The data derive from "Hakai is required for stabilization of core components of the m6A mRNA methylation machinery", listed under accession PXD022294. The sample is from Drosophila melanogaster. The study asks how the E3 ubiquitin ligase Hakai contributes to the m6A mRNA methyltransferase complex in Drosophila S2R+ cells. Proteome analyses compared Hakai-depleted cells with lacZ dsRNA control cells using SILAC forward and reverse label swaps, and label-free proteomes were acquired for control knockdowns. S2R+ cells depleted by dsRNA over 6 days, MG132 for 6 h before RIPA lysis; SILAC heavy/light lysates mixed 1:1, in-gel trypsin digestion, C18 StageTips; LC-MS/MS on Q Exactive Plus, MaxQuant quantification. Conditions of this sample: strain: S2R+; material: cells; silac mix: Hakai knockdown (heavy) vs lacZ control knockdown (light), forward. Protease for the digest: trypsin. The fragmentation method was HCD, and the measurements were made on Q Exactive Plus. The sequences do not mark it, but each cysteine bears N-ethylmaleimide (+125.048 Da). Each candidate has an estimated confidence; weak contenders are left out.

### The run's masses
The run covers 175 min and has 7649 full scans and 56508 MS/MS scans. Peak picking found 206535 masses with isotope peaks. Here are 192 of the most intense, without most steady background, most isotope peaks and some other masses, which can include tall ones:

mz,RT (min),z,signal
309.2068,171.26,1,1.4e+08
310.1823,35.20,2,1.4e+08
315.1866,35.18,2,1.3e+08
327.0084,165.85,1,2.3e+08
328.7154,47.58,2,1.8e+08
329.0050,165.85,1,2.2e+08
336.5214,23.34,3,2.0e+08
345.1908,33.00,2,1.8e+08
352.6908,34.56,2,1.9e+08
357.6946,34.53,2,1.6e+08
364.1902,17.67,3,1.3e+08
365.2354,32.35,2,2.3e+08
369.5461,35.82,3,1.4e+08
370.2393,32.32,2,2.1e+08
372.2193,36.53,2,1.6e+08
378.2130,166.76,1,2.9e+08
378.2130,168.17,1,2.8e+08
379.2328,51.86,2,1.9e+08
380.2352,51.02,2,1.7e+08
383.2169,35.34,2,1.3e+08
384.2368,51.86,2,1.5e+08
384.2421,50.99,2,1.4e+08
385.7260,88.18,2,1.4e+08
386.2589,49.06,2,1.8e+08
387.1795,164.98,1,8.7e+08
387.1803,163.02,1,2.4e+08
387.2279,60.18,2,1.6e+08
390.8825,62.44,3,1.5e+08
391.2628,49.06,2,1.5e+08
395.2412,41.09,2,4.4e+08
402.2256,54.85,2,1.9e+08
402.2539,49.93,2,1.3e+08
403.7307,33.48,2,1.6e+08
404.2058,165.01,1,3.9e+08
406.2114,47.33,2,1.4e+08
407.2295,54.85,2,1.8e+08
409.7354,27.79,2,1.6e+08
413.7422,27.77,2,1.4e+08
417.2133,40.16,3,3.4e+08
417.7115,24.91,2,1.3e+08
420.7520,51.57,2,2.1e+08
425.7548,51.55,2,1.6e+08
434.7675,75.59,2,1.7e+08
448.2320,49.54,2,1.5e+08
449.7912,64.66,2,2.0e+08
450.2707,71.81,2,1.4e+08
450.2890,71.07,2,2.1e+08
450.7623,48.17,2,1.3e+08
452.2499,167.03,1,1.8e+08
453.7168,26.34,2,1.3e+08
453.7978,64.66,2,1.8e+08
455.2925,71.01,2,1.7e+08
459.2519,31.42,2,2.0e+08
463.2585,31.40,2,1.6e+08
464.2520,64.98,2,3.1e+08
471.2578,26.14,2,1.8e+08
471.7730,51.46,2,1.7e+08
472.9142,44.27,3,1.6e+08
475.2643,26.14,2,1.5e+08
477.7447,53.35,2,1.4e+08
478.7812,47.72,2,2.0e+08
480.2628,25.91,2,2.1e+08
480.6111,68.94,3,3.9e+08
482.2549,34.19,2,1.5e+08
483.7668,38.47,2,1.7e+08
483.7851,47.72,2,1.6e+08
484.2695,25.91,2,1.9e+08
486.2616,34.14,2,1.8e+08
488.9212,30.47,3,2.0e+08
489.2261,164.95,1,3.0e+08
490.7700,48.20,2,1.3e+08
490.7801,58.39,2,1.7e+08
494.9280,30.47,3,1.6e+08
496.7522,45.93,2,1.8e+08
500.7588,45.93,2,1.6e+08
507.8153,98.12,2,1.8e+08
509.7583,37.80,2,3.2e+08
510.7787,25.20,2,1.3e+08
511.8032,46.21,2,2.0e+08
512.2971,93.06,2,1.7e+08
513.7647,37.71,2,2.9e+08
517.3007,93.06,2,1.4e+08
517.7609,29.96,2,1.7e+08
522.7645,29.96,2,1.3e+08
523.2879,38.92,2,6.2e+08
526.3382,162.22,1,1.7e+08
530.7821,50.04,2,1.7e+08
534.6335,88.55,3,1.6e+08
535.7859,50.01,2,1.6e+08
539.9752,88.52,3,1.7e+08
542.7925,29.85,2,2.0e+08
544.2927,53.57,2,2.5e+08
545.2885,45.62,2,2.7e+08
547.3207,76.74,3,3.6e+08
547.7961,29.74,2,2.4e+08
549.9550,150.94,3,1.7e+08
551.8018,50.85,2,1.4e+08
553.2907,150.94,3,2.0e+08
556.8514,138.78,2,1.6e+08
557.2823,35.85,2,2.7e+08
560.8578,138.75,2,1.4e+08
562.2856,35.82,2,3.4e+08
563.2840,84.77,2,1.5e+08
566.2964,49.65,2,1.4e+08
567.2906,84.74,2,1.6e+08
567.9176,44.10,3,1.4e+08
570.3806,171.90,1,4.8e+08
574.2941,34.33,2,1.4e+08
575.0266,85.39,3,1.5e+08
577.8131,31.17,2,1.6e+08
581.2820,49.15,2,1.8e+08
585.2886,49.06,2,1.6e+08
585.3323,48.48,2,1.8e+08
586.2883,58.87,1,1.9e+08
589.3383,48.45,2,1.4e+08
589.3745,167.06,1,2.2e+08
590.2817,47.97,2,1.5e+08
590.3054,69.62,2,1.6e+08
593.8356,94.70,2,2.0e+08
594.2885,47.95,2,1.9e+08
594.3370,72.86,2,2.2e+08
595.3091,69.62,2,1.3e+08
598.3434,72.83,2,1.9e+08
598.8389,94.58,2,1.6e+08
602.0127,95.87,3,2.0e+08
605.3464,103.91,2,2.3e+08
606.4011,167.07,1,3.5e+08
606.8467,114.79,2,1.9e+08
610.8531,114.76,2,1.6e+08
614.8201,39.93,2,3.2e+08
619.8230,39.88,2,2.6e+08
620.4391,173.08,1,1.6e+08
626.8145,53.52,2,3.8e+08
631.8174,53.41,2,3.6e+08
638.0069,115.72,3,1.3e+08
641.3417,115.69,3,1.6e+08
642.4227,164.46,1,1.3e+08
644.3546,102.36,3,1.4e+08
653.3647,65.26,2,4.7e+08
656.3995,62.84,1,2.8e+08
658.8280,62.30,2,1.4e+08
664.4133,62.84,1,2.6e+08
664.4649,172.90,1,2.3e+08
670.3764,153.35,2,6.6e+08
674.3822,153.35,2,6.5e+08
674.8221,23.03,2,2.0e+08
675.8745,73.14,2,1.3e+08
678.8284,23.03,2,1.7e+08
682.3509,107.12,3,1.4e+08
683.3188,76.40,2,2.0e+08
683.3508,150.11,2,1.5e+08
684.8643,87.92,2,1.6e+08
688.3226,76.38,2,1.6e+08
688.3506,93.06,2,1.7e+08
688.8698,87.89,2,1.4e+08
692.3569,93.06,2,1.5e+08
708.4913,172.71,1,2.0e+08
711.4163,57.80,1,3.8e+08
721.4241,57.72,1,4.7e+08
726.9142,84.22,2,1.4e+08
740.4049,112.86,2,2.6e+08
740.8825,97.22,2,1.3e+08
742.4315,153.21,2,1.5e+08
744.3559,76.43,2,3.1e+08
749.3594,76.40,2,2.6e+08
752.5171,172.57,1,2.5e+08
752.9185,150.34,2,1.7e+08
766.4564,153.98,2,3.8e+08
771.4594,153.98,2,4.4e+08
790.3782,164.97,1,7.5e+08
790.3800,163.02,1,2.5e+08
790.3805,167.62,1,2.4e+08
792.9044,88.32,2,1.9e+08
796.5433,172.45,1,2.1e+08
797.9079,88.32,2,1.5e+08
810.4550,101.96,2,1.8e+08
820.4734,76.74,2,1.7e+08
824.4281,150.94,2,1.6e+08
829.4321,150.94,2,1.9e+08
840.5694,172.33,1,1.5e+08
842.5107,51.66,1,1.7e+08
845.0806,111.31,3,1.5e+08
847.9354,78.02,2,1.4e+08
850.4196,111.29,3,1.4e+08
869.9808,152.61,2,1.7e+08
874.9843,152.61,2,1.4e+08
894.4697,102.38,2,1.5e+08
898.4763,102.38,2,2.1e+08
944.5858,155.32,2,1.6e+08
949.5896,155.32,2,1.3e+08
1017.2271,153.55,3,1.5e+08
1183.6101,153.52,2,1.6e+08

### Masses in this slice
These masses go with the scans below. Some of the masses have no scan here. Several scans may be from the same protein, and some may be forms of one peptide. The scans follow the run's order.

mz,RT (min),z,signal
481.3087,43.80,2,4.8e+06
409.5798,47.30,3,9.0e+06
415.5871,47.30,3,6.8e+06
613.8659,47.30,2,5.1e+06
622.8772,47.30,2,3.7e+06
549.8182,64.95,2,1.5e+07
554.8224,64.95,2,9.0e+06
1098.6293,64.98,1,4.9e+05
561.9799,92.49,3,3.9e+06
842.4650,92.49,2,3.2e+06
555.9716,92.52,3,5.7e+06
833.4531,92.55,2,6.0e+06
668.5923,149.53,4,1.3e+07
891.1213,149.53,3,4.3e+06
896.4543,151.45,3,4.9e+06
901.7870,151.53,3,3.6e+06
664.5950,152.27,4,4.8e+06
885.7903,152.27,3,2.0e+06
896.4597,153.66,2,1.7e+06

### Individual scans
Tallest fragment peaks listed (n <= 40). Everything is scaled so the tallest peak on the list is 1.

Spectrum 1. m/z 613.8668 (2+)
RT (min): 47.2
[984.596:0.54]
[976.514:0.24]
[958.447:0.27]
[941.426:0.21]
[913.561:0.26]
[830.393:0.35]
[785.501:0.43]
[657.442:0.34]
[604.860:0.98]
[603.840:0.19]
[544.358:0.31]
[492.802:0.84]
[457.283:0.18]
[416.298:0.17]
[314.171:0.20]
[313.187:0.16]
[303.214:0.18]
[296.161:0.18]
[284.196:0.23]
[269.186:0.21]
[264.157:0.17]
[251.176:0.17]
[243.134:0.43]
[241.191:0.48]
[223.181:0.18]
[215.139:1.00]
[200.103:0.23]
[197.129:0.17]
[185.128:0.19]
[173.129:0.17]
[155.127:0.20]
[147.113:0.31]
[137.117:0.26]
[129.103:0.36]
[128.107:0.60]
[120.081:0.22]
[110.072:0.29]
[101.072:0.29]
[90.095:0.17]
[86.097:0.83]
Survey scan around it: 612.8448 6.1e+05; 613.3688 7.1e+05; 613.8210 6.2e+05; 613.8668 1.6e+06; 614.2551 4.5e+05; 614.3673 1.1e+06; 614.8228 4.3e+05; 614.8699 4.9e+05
Matched peaks:
a2 215.14
parent-H2O++ 604.86
y8++ 492.80
immonium L/I 86.10
y8 984.60
y6 785.50
b2 243.13
y1-H2O 129.10
y5 657.44
y1 147.11
y4 544.36
immonium Q 101.07
y7 913.56
internal AQ 200.10
b3 314.17
internal IA 185.13
b3-H2O 296.16
y2 303.21
y7++ 457.28
y3 416.30
internal IAQ 313.19
Putative IDs:
1. EIAQQLQLRK - confident

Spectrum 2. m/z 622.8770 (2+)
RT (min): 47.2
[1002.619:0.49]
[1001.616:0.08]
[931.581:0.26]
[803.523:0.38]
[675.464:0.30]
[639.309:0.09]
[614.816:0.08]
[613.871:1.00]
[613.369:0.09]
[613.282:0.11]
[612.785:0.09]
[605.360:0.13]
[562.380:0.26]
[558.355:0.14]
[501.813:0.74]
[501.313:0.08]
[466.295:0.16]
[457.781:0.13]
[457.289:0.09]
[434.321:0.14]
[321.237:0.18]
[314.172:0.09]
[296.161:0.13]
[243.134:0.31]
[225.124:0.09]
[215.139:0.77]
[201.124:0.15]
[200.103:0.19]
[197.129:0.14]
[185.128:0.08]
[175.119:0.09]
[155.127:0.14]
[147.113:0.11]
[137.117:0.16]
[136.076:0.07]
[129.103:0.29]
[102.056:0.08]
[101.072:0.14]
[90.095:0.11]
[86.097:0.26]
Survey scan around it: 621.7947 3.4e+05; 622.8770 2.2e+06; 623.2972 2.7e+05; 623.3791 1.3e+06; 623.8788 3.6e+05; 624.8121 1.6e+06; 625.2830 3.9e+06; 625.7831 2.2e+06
Against scan 1, the neutral mass is about 18.02 Da heavier. Shared peaks include that scan's b2 and b3. Shifted by that mass: that scan's y2 to 321.24, y3 to 434.32, y4 to 562.38, y5 to 675.46, y6 to 803.52.
Matched peaks:
parent-H2O++ 613.87
a2 215.14
y8++ 501.81
y8 1002.62
y6 803.52
b2 243.13
y5 675.46
immonium L/I 86.10
y7 931.58
y4 562.38
internal AQ 200.10
y2 321.24
y1-H2O 137.12
y7++ 466.30
y1 155.13
immonium Q 101.07
y3 434.32
y9++ 558.36
y7-NH3++ 457.78
b3-H2O 296.16
b2-H2O 225.12
b3 314.17
internal IA 185.13
a1 102.06
Putative IDs:
1. EIAQQLQLR(+10)K(+8) - confident

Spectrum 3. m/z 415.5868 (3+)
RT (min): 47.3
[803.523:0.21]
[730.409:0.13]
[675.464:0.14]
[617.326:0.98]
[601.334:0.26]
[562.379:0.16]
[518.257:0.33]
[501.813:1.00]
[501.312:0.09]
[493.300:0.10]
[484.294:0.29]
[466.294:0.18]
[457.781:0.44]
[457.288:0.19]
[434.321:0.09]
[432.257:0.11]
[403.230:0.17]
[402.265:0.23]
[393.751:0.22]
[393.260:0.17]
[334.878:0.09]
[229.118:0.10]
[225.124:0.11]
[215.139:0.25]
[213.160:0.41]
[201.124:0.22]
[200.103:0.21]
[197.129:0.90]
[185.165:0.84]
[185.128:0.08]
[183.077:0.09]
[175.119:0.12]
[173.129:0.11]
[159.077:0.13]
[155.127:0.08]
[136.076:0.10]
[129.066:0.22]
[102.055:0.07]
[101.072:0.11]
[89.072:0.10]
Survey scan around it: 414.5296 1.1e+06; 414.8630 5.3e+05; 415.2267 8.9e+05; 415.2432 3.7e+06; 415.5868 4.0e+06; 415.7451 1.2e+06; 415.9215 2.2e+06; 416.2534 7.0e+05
Same neutral mass as scan 2, at another charge and at about the same time. The peaks in common include scan 2's y1, y3, y4, y5, y6, y7++ and y8++.
Matched peaks:
y8++ 501.81
y7-NH3++ 457.78
a2 215.14
y6++ 402.27
y6-NH3++ 393.75
y6 803.52
y7++ 466.29
y4 562.38
y5 675.46
immonium Q 101.07
b2-H2O 225.12
y8-NH3++ 493.30
y8+++ 334.88
y3 434.32
y1 155.13
a1 102.06
Putative IDs:
1. EIAQQLQLR(+10)K(+8) - confident

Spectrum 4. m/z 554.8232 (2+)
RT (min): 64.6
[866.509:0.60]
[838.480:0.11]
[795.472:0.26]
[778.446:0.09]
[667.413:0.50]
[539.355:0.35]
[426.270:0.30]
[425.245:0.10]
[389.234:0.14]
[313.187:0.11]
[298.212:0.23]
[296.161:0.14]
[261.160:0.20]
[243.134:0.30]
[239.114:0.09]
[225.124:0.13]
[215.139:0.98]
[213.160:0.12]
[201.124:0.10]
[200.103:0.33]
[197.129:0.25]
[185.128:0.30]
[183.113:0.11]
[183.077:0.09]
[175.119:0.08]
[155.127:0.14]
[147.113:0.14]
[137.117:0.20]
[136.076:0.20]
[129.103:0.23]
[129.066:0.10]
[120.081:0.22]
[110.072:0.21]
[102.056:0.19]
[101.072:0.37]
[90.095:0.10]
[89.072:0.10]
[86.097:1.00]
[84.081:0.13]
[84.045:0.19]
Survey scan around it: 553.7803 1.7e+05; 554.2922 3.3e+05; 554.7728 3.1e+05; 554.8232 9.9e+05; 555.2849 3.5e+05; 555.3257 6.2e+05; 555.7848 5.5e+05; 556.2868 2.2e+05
Compared with scan 1, the neutral mass is about 118.09 Da lighter. Recurring here: that scan's b2. Shifted by that mass: scan 1's y2 to 185.13 (y1 here), y3 to 298.21 (y2 here), y4 to 426.27 (y3 here), y5 to 539.36 (y4 here), y6 to 667.41 (y5 here).
Matched peaks:
immonium L/I 86.10
a2 215.14
y7 866.51
y5 667.41
immonium Q 101.07
y4 539.36
internal AQ 200.10
y3 426.27
y1 185.13
b2 243.13
y6 795.47
y2 298.21
immonium E-H2O 84.05
a1 102.06
b3-H2O 296.16
b2-H2O 225.12
internal IAQ 313.19
y7-NH3++ 425.25
y6-NH3 778.45
Putative IDs:
1. EIAQQLQLR(+10) - confident

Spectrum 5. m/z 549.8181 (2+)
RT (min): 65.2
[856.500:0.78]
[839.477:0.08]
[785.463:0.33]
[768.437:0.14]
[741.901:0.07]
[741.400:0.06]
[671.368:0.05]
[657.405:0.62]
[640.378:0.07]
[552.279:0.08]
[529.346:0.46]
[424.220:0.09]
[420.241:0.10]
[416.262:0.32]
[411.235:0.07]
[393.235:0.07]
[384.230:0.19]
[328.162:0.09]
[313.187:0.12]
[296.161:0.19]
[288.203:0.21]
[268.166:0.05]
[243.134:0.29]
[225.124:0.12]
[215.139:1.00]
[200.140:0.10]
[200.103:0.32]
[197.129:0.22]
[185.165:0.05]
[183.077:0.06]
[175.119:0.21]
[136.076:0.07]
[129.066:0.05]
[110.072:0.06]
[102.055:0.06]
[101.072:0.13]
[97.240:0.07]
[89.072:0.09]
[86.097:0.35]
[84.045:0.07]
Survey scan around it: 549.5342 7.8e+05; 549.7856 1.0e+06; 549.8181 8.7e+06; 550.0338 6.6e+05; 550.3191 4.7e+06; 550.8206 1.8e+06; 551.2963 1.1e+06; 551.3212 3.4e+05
Relative to scan 4, the neutral mass is about 10.01 Da lighter. Shared peaks include scan 4's b2. Moved by the same mass: scan 4's y1 to 175.12, y2 to 288.20, y3 to 416.26, y4 to 529.35, y5 to 657.41.
Matched peaks:
a2 215.14
y7 856.50
y5 657.41
y4 529.35
immonium L/I 86.10
y6 785.46
internal AQ 200.10
y3 416.26
b2 243.13
y2 288.20
y1 175.12
b3-H2O 296.16
y6-NH3 768.44
immonium Q 101.07
b2-H2O 225.12
internal IAQ 313.19
y7-NH3++ 420.24
b4-H2O 424.22
internal AQQ 328.16
b5-H2O 552.28
y7-NH3 839.48
y6++ 393.24
y5-NH3 640.38
immonium E-H2O 84.05
a1 102.06
Putative IDs:
1. EIAQQLQLR - confident

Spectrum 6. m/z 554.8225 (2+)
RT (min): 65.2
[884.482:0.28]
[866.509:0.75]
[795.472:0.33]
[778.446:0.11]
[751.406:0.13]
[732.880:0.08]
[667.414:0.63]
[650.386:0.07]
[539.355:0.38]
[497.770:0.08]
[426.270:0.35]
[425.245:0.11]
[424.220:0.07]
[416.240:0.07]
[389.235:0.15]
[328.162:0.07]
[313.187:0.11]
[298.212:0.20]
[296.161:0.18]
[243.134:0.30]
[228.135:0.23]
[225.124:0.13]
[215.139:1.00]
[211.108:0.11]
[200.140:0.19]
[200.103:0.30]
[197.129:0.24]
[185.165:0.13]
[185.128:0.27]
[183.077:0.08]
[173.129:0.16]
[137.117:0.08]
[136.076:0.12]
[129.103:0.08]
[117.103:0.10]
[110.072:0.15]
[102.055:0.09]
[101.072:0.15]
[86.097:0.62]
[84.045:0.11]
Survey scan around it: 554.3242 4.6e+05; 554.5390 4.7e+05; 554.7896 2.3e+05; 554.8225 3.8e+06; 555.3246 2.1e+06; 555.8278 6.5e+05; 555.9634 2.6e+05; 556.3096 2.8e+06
Same precursor as scan 4. The peaks in common include that scan's b2, y1, y2, y3, y4, y5, y6 and y7.
Matched peaks:
a2 215.14
y7 866.51
y5 667.41
immonium L/I 86.10
y4 539.36
y3 426.27
y6 795.47
internal AQ 200.10
b2 243.13
y1 185.13
y2 298.21
b3-H2O 296.16
immonium Q 101.07
b2-H2O 225.12
y7-NH3++ 425.25
y6-NH3 778.45
immonium E-H2O 84.05
internal IAQ 313.19
a1 102.06
b4-H2O 424.22
internal AQQ 328.16
y5-NH3 650.39
Putative IDs:
1. EIAQQLQLR(+10) - confident

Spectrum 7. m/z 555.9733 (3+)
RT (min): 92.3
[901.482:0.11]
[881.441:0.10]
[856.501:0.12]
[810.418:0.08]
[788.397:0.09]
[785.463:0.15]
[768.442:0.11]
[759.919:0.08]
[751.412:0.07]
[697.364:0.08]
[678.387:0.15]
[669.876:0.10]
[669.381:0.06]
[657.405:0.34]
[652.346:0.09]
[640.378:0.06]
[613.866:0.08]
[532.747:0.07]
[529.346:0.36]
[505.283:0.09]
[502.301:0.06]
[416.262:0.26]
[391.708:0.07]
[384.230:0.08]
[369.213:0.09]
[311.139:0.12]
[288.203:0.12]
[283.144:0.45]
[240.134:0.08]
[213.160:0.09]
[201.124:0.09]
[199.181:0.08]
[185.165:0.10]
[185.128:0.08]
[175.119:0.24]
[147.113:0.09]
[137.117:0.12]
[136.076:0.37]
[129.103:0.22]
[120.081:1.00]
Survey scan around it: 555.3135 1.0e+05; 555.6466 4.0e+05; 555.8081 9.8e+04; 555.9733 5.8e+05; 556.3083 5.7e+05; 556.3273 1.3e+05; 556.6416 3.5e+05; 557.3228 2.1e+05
Against scan 5, this peptide measures about 567.28 Da heavier. Recurring here: scan 5's y1, y2, y3, y4, y5, y6 and y7.
Matched peaks:
immonium F 120.08
a2 283.14
immonium Y 136.08
y4 529.35
y5 657.41
y3 416.26
y1 175.12
y6 785.46
y11++ 678.39
b2 311.14
y7 856.50
y2 288.20
y6-NH3 768.44
y11-NH3++ 669.88
b7 881.44
internal IA 185.13
y12++ 759.92
y10++ 613.87
y12-NH3++ 751.41
y11-H2O++ 669.38
y5-NH3 640.38
Putative IDs:
1. FYEKEIAQQLQLR - confident

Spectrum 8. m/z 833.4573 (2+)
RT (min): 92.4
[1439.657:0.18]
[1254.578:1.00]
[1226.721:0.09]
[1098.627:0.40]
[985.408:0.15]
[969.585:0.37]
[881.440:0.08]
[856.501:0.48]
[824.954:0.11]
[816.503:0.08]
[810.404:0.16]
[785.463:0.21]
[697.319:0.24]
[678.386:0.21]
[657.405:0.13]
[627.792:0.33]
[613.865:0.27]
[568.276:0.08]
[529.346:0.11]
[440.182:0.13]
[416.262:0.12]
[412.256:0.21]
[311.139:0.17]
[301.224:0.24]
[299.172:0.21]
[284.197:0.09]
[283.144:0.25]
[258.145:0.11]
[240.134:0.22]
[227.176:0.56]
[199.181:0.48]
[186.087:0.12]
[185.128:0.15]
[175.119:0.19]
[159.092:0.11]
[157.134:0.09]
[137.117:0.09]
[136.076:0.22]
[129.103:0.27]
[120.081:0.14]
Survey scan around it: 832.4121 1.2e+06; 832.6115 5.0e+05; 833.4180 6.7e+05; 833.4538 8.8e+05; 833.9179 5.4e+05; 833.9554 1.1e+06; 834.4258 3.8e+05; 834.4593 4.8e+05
Same neutral mass as scan 7, at another charge and at about the same time. Shared peaks include that scan's y1, y3, y4, y5, y6, y7, y10++ and y11++.
Matched peaks:
y7 856.50
y9 1098.63
y8 969.59
y10++ 613.87
a2 283.14
b5 697.32
internal EK-H2O 240.13
immonium Y 136.08
y6 785.46
y11++ 678.39
y1 175.12
b2 311.14
b6 810.40
internal IA 185.13
immonium F 120.08
b3 440.18
y5 657.41
y3 416.26
internal EK 258.15
y4 529.35
internal IA-CO 157.13
y10 1226.72
b4 568.28
b7 881.44
Putative IDs:
1. FYEKEIAQQLQLR - confident

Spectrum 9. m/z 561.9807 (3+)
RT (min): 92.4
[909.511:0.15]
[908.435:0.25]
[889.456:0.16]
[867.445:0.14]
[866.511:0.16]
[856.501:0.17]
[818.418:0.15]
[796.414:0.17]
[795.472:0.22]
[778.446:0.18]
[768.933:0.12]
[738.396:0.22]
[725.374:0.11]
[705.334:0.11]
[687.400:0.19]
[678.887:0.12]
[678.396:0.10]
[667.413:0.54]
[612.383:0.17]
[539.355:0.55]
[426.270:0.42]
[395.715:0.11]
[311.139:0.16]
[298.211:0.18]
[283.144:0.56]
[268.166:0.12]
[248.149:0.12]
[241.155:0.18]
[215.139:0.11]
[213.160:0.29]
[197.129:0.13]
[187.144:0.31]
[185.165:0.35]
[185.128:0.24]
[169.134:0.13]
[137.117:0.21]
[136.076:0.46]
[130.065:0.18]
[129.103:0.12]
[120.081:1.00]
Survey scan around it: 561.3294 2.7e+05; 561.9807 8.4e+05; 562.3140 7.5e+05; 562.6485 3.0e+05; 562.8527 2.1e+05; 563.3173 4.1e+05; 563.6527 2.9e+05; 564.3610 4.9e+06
Compared with scan 7, this peptide measures about 18.02 Da heavier. Recurring here: scan 7's b2. Moved by the same mass, divided by the ion's charge: scan 7's y11++ to 687.40, y12++ to 768.93.
Matched peaks:
immonium F 120.08
a2 283.14
y4 539.36
y5 667.41
immonium Y 136.08
y3 426.27
y1 185.13
y6 795.47
y11++ 687.40
y2 298.21
y6-NH3 778.45
b2 311.14
b7 889.46
y7 866.51
b6 818.42
y12++ 768.93
y11-NH3++ 678.89
b5 705.33
y11-H2O++ 678.40
Putative IDs:
1. FYEK(+8)EIAQQLQLR(+10) - confident

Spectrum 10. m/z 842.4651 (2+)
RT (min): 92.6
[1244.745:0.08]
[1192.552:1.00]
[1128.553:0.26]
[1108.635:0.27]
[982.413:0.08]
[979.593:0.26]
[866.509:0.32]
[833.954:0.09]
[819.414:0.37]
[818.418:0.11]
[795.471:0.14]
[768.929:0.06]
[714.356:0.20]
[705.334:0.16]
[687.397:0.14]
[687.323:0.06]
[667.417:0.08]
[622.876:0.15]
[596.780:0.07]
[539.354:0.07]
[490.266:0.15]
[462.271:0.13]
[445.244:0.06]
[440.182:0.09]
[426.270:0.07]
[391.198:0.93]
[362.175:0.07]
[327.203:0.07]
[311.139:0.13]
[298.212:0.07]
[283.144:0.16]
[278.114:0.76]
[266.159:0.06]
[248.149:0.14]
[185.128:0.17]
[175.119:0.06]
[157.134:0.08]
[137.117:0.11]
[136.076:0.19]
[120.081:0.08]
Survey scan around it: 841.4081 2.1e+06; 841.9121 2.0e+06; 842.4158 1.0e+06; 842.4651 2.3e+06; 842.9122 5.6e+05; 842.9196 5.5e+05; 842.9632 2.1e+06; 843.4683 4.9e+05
Same neutral mass as scan 9, at another charge and at about the same time. Recurring here: that scan's y2, y3, y4, y5, y6, y7, y11++ and y12++.
Matched peaks:
y7 866.51
y9 1108.64
b9-NH3 1128.55
y8 979.59
immonium Y 136.08
y1 185.13
b5 705.33
a2 283.14
y10++ 622.88
y6 795.47
internal EK(+8)-H2O 248.15
y11++ 687.40
b2 311.14
b6 818.42
b3 440.18
parent-NH3++ 833.95
y5 667.42
y10 1244.75
immonium F 120.08
y4 539.35
y3 426.27
y2 298.21
y12++ 768.93
b5-H2O 687.32
internal EK(+8) 266.16
Putative IDs:
1. FYEK(+8)EIAQQLQLR(+10) - confident

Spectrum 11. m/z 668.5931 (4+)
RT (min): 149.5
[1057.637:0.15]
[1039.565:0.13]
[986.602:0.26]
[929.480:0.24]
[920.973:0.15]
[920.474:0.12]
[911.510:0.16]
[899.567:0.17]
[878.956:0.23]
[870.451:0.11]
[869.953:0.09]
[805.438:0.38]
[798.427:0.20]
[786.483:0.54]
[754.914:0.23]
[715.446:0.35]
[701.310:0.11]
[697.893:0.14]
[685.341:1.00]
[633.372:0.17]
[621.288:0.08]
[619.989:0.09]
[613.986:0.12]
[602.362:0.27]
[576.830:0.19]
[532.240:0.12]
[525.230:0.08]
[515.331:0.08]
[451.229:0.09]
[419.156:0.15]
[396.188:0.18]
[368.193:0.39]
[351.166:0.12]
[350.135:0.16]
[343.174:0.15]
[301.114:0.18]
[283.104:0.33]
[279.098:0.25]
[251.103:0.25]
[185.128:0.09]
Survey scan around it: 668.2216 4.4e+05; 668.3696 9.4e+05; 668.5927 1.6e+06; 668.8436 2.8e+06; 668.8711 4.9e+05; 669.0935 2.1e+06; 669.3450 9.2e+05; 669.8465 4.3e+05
Matched peaks:
y5 685.34
y13++ 805.44
b3-H2O 283.10
y15++ 929.48
y12++ 754.91
y14++ 878.96
y6 798.43
y9++ 576.83
b3 301.11
b4-H2O 396.19
y10++ 633.37
y7 911.51
y5++ 343.17
y15-NH3++ 920.97
y11++ 697.89
y8 1039.57
y15-H2O++ 920.47
y14-NH3++ 870.45
b7 701.31
y14-H2O++ 869.95
y15+++ 619.99
y3 451.23
y1 185.13
b5-H2O 525.23
Putative IDs:
1. EGNIESALTM(ox)TNELLQLLPHHER(+10) - confident

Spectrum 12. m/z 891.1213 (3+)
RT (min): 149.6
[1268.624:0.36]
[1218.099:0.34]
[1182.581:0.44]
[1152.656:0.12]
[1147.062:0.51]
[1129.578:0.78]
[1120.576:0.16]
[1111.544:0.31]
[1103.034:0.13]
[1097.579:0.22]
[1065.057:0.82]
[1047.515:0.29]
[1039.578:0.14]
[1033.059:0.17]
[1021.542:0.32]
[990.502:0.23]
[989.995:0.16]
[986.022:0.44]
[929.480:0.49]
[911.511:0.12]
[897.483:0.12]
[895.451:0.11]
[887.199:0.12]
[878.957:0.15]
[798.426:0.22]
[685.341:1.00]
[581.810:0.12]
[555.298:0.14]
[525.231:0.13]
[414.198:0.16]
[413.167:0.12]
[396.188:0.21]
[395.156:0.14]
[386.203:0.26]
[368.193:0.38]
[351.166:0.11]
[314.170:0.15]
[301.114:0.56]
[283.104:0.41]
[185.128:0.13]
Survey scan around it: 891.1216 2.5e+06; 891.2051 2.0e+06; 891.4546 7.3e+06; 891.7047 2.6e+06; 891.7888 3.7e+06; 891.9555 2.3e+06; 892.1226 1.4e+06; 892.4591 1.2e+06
Same neutral mass as scan 11, in a different charge state and at about the same time. Recurring here: that scan's b3, y1, y5, y6, y7, y14++ and y15++.
Matched peaks:
y5 685.34
y18++ 1065.06
y19++ 1129.58
b3 301.11
y15++ 929.48
y16++ 986.02
b3-H2O 283.10
y17++ 1021.54
a4 386.20
y6 798.43
y19-CH4SO++ 1097.58
b4-H2O 396.19
y18-CH4SO++ 1033.06
y19-H2O++ 1120.58
b4 414.20
y14++ 878.96
y2 314.17
y1 185.13
b5-H2O 525.23
y9 1152.66
y15-CH4SO++ 897.48
y7 911.51
Putative IDs:
1. EGNIESALTM(ox)TNELLQLLPHHER(+10) - confident

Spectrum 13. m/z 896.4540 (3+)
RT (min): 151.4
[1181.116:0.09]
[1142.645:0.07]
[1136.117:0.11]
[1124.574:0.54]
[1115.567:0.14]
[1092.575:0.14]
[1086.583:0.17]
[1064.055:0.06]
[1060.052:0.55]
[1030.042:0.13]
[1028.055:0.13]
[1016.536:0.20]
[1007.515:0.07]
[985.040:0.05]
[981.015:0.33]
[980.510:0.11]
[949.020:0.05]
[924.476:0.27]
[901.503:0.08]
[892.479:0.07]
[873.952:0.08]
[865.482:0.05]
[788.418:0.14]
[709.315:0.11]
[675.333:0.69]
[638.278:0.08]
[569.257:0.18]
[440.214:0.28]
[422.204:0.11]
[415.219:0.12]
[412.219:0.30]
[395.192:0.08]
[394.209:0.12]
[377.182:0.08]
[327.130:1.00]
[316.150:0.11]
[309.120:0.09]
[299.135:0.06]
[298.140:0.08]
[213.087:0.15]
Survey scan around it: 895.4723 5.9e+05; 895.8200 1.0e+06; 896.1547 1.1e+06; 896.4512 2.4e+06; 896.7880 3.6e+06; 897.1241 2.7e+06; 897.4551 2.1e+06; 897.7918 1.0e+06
Matched peaks:
b3 327.13
y5 675.33
y18++ 1060.05
y19++ 1124.57
y16++ 981.02
a4 412.22
b4 440.21
y15++ 924.48
y17++ 1016.54
b5 569.26
b2 213.09
y6 788.42
y19-CH4SO++ 1092.58
b20-NH3++ 1115.57
y18-CH4SO++ 1028.06
b7-H2O 709.32
b4-H2O 422.20
y20++ 1181.12
b3-H2O 309.12
y14++ 873.95
y7 901.50
b6-H2O 638.28
y15-CH4SO++ 892.48
y9 1142.65
a3 299.14
y16-CH4SO++ 949.02
Putative IDs:
1. (+26)-EGNIESALTM(ox)TNELLQLLPHHER - probable

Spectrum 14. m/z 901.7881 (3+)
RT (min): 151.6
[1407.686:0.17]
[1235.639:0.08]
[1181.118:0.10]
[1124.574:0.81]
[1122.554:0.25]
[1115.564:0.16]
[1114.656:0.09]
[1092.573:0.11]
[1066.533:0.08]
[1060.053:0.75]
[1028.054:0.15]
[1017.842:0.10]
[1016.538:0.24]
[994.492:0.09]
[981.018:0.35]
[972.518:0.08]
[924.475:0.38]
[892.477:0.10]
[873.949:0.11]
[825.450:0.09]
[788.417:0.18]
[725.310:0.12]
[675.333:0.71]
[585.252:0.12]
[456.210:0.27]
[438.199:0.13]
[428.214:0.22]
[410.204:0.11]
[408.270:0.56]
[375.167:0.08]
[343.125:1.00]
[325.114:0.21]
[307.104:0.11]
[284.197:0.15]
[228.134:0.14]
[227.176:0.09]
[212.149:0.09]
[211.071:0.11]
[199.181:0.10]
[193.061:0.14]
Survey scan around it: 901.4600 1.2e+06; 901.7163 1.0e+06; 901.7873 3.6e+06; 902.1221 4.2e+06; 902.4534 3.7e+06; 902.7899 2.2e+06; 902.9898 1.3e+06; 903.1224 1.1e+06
Matched peaks:
b3 343.13
y19++ 1124.57
y18++ 1060.05
y5 675.33
y15++ 924.48
y16++ 981.02
b4 456.21
y17++ 1016.54
a4 428.21
b3-H2O 325.11
y6 788.42
y19-H2O++ 1115.56
y18-CH4SO++ 1028.05
internal NI 228.13
b4-H2O 438.20
b7-H2O 725.31
b5 585.25
b2-H2O 211.07
y19-CH4SO++ 1092.57
y14++ 873.95
y20++ 1181.12
y15-CH4SO++ 892.48
internal LL-CO 199.18
internal LL 227.18
Putative IDs:
1. (ac)-EGNIESALTM(ox)TNELLQLLPHHER - unlikely

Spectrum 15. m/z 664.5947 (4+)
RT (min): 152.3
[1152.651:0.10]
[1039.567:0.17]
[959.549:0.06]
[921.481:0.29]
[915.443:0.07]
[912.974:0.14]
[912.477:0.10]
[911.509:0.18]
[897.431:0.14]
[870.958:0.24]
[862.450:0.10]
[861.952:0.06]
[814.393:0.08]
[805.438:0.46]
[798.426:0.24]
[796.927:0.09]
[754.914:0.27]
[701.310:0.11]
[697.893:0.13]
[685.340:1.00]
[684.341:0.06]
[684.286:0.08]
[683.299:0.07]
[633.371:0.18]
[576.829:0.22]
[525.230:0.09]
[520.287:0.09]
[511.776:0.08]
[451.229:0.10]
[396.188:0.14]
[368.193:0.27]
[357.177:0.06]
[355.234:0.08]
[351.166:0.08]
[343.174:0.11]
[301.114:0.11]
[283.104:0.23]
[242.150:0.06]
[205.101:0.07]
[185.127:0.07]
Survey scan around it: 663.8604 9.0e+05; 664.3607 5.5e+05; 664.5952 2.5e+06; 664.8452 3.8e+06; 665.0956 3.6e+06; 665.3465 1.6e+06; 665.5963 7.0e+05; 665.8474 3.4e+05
Compared with scan 12, the neutral mass is about 15.99 Da lighter. The peaks in common include that scan's b3, y1, y5, y6, y7 and y9. Moved by the same mass, divided by the ion's charge: that scan's y14++ to 870.96, y15++ to 921.48.
Matched peaks:
y5 685.34
y13++ 805.44
y15++ 921.48
y12++ 754.91
y6 798.43
y14++ 870.96
b3-H2O 283.10
y9++ 576.83
y7 911.51
y10++ 633.37
y8 1039.57
y15-NH3++ 912.97
b4-H2O 396.19
b9-H2O 897.43
y11++ 697.89
b7 701.31
b3 301.11
y5++ 343.17
y15-H2O++ 912.48
y9 1152.65
y3 451.23
y14-NH3++ 862.45
y13-NH3++ 796.93
y8++ 520.29
b5-H2O 525.23
b7-NH3 684.29
y8-NH3++ 511.78
b8 814.39
internal LLQ 355.23
b7-H2O 683.30
b9 915.44
y1 185.13
internal NIE 357.18
internal LQ 242.15
y14-H2O++ 861.95
Putative IDs:
1. EGNIESALTMTNELLQLLPHHER(+10) - confident

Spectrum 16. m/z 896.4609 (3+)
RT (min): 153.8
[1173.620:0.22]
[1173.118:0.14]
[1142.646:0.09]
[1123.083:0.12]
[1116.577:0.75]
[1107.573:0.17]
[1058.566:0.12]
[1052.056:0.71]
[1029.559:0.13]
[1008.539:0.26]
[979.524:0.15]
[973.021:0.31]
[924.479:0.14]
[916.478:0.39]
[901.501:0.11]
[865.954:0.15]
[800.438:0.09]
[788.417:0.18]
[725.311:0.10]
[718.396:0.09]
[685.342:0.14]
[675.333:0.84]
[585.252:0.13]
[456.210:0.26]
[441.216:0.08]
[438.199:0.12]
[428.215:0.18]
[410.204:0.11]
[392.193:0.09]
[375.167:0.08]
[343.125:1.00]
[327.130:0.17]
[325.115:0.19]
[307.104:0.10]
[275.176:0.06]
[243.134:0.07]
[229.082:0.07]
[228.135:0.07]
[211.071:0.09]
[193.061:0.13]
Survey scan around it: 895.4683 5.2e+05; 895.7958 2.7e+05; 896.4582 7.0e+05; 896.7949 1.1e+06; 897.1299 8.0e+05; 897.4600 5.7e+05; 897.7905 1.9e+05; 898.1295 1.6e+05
Same precursor as scan 13, but 2 min later. A modification may sit on another residue here, which would move the fragments between the two sites. Recurring here: scan 13's y5, y6, y7 and y9.
Matched peaks:
b3 343.13
y5 675.33
y19++ 1116.58
y18++ 1052.06
y15++ 916.48
y16++ 973.02
b4 456.21
y17++ 1008.54
y20++ M+1 1173.62
b3-H2O 325.12
y6 788.42
a4 428.22
y19-H2O++ 1107.57
y14++ 865.95
y20++ 1173.12
y8 1029.56
b5 585.25
b4-H2O 438.20
y7 901.50
b7-H2O 725.31
y13++ 800.44
b2-H2O 211.07
y9 1142.65
y3 441.22
b2 229.08
internal IE 243.13
internal NI 228.14
Putative IDs:
1. (ac)-EGNIESALTMTNELLQLLPHHER - probable

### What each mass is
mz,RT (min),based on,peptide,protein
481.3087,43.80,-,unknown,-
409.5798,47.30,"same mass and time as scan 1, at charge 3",EIAQQLQLRK,PH4alphaEFB
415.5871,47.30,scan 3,EIAQQLQLR(+10)K(+8),PH4alphaEFB
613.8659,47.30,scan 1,EIAQQLQLRK,PH4alphaEFB
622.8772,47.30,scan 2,EIAQQLQLR(+10)K(+8),PH4alphaEFB
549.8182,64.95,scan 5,EIAQQLQLR,PH4alphaEFB
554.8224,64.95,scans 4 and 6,EIAQQLQLR(+10),PH4alphaEFB
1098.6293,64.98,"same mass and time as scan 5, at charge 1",EIAQQLQLR,PH4alphaEFB
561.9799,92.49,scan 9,FYEK(+8)EIAQQLQLR(+10),PH4alphaEFB
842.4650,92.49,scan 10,FYEK(+8)EIAQQLQLR(+10),PH4alphaEFB
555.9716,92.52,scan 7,FYEKEIAQQLQLR,PH4alphaEFB
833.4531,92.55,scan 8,FYEKEIAQQLQLR,PH4alphaEFB
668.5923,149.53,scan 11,EGNIESALTM(ox)TNELLQLLPHHER(+10),PH4alphaEFB
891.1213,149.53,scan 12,EGNIESALTM(ox)TNELLQLLPHHER(+10),PH4alphaEFB
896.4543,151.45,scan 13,(+26)-EGNIESALTM(ox)TNELLQLLPHHER,PH4alphaEFB
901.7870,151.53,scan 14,(ac)-EGNIESALTM(ox)TNELLQLLPHHER (only a guess),"PH4alphaEFB, if the peptide is right"
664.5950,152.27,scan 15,EGNIESALTMTNELLQLLPHHER(+10),PH4alphaEFB
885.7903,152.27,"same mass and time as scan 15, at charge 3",EGNIESALTMTNELLQLLPHHER(+10),PH4alphaEFB
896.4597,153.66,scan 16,(ac)-EGNIESALTMTNELLQLLPHHER,PH4alphaEFB

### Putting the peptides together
- Scans 1, 2, 3, 4, 5, 6, 7, 8, 9, 10, 11, 12, 13, 15 and 16: 4 peptides of procollagen-proline 4-dioxygenase (PH4alphaEFB, Q9VA69). These scans cover residues 227-249 and 256-269 of its 550 residues. Scan 14 may belong here too.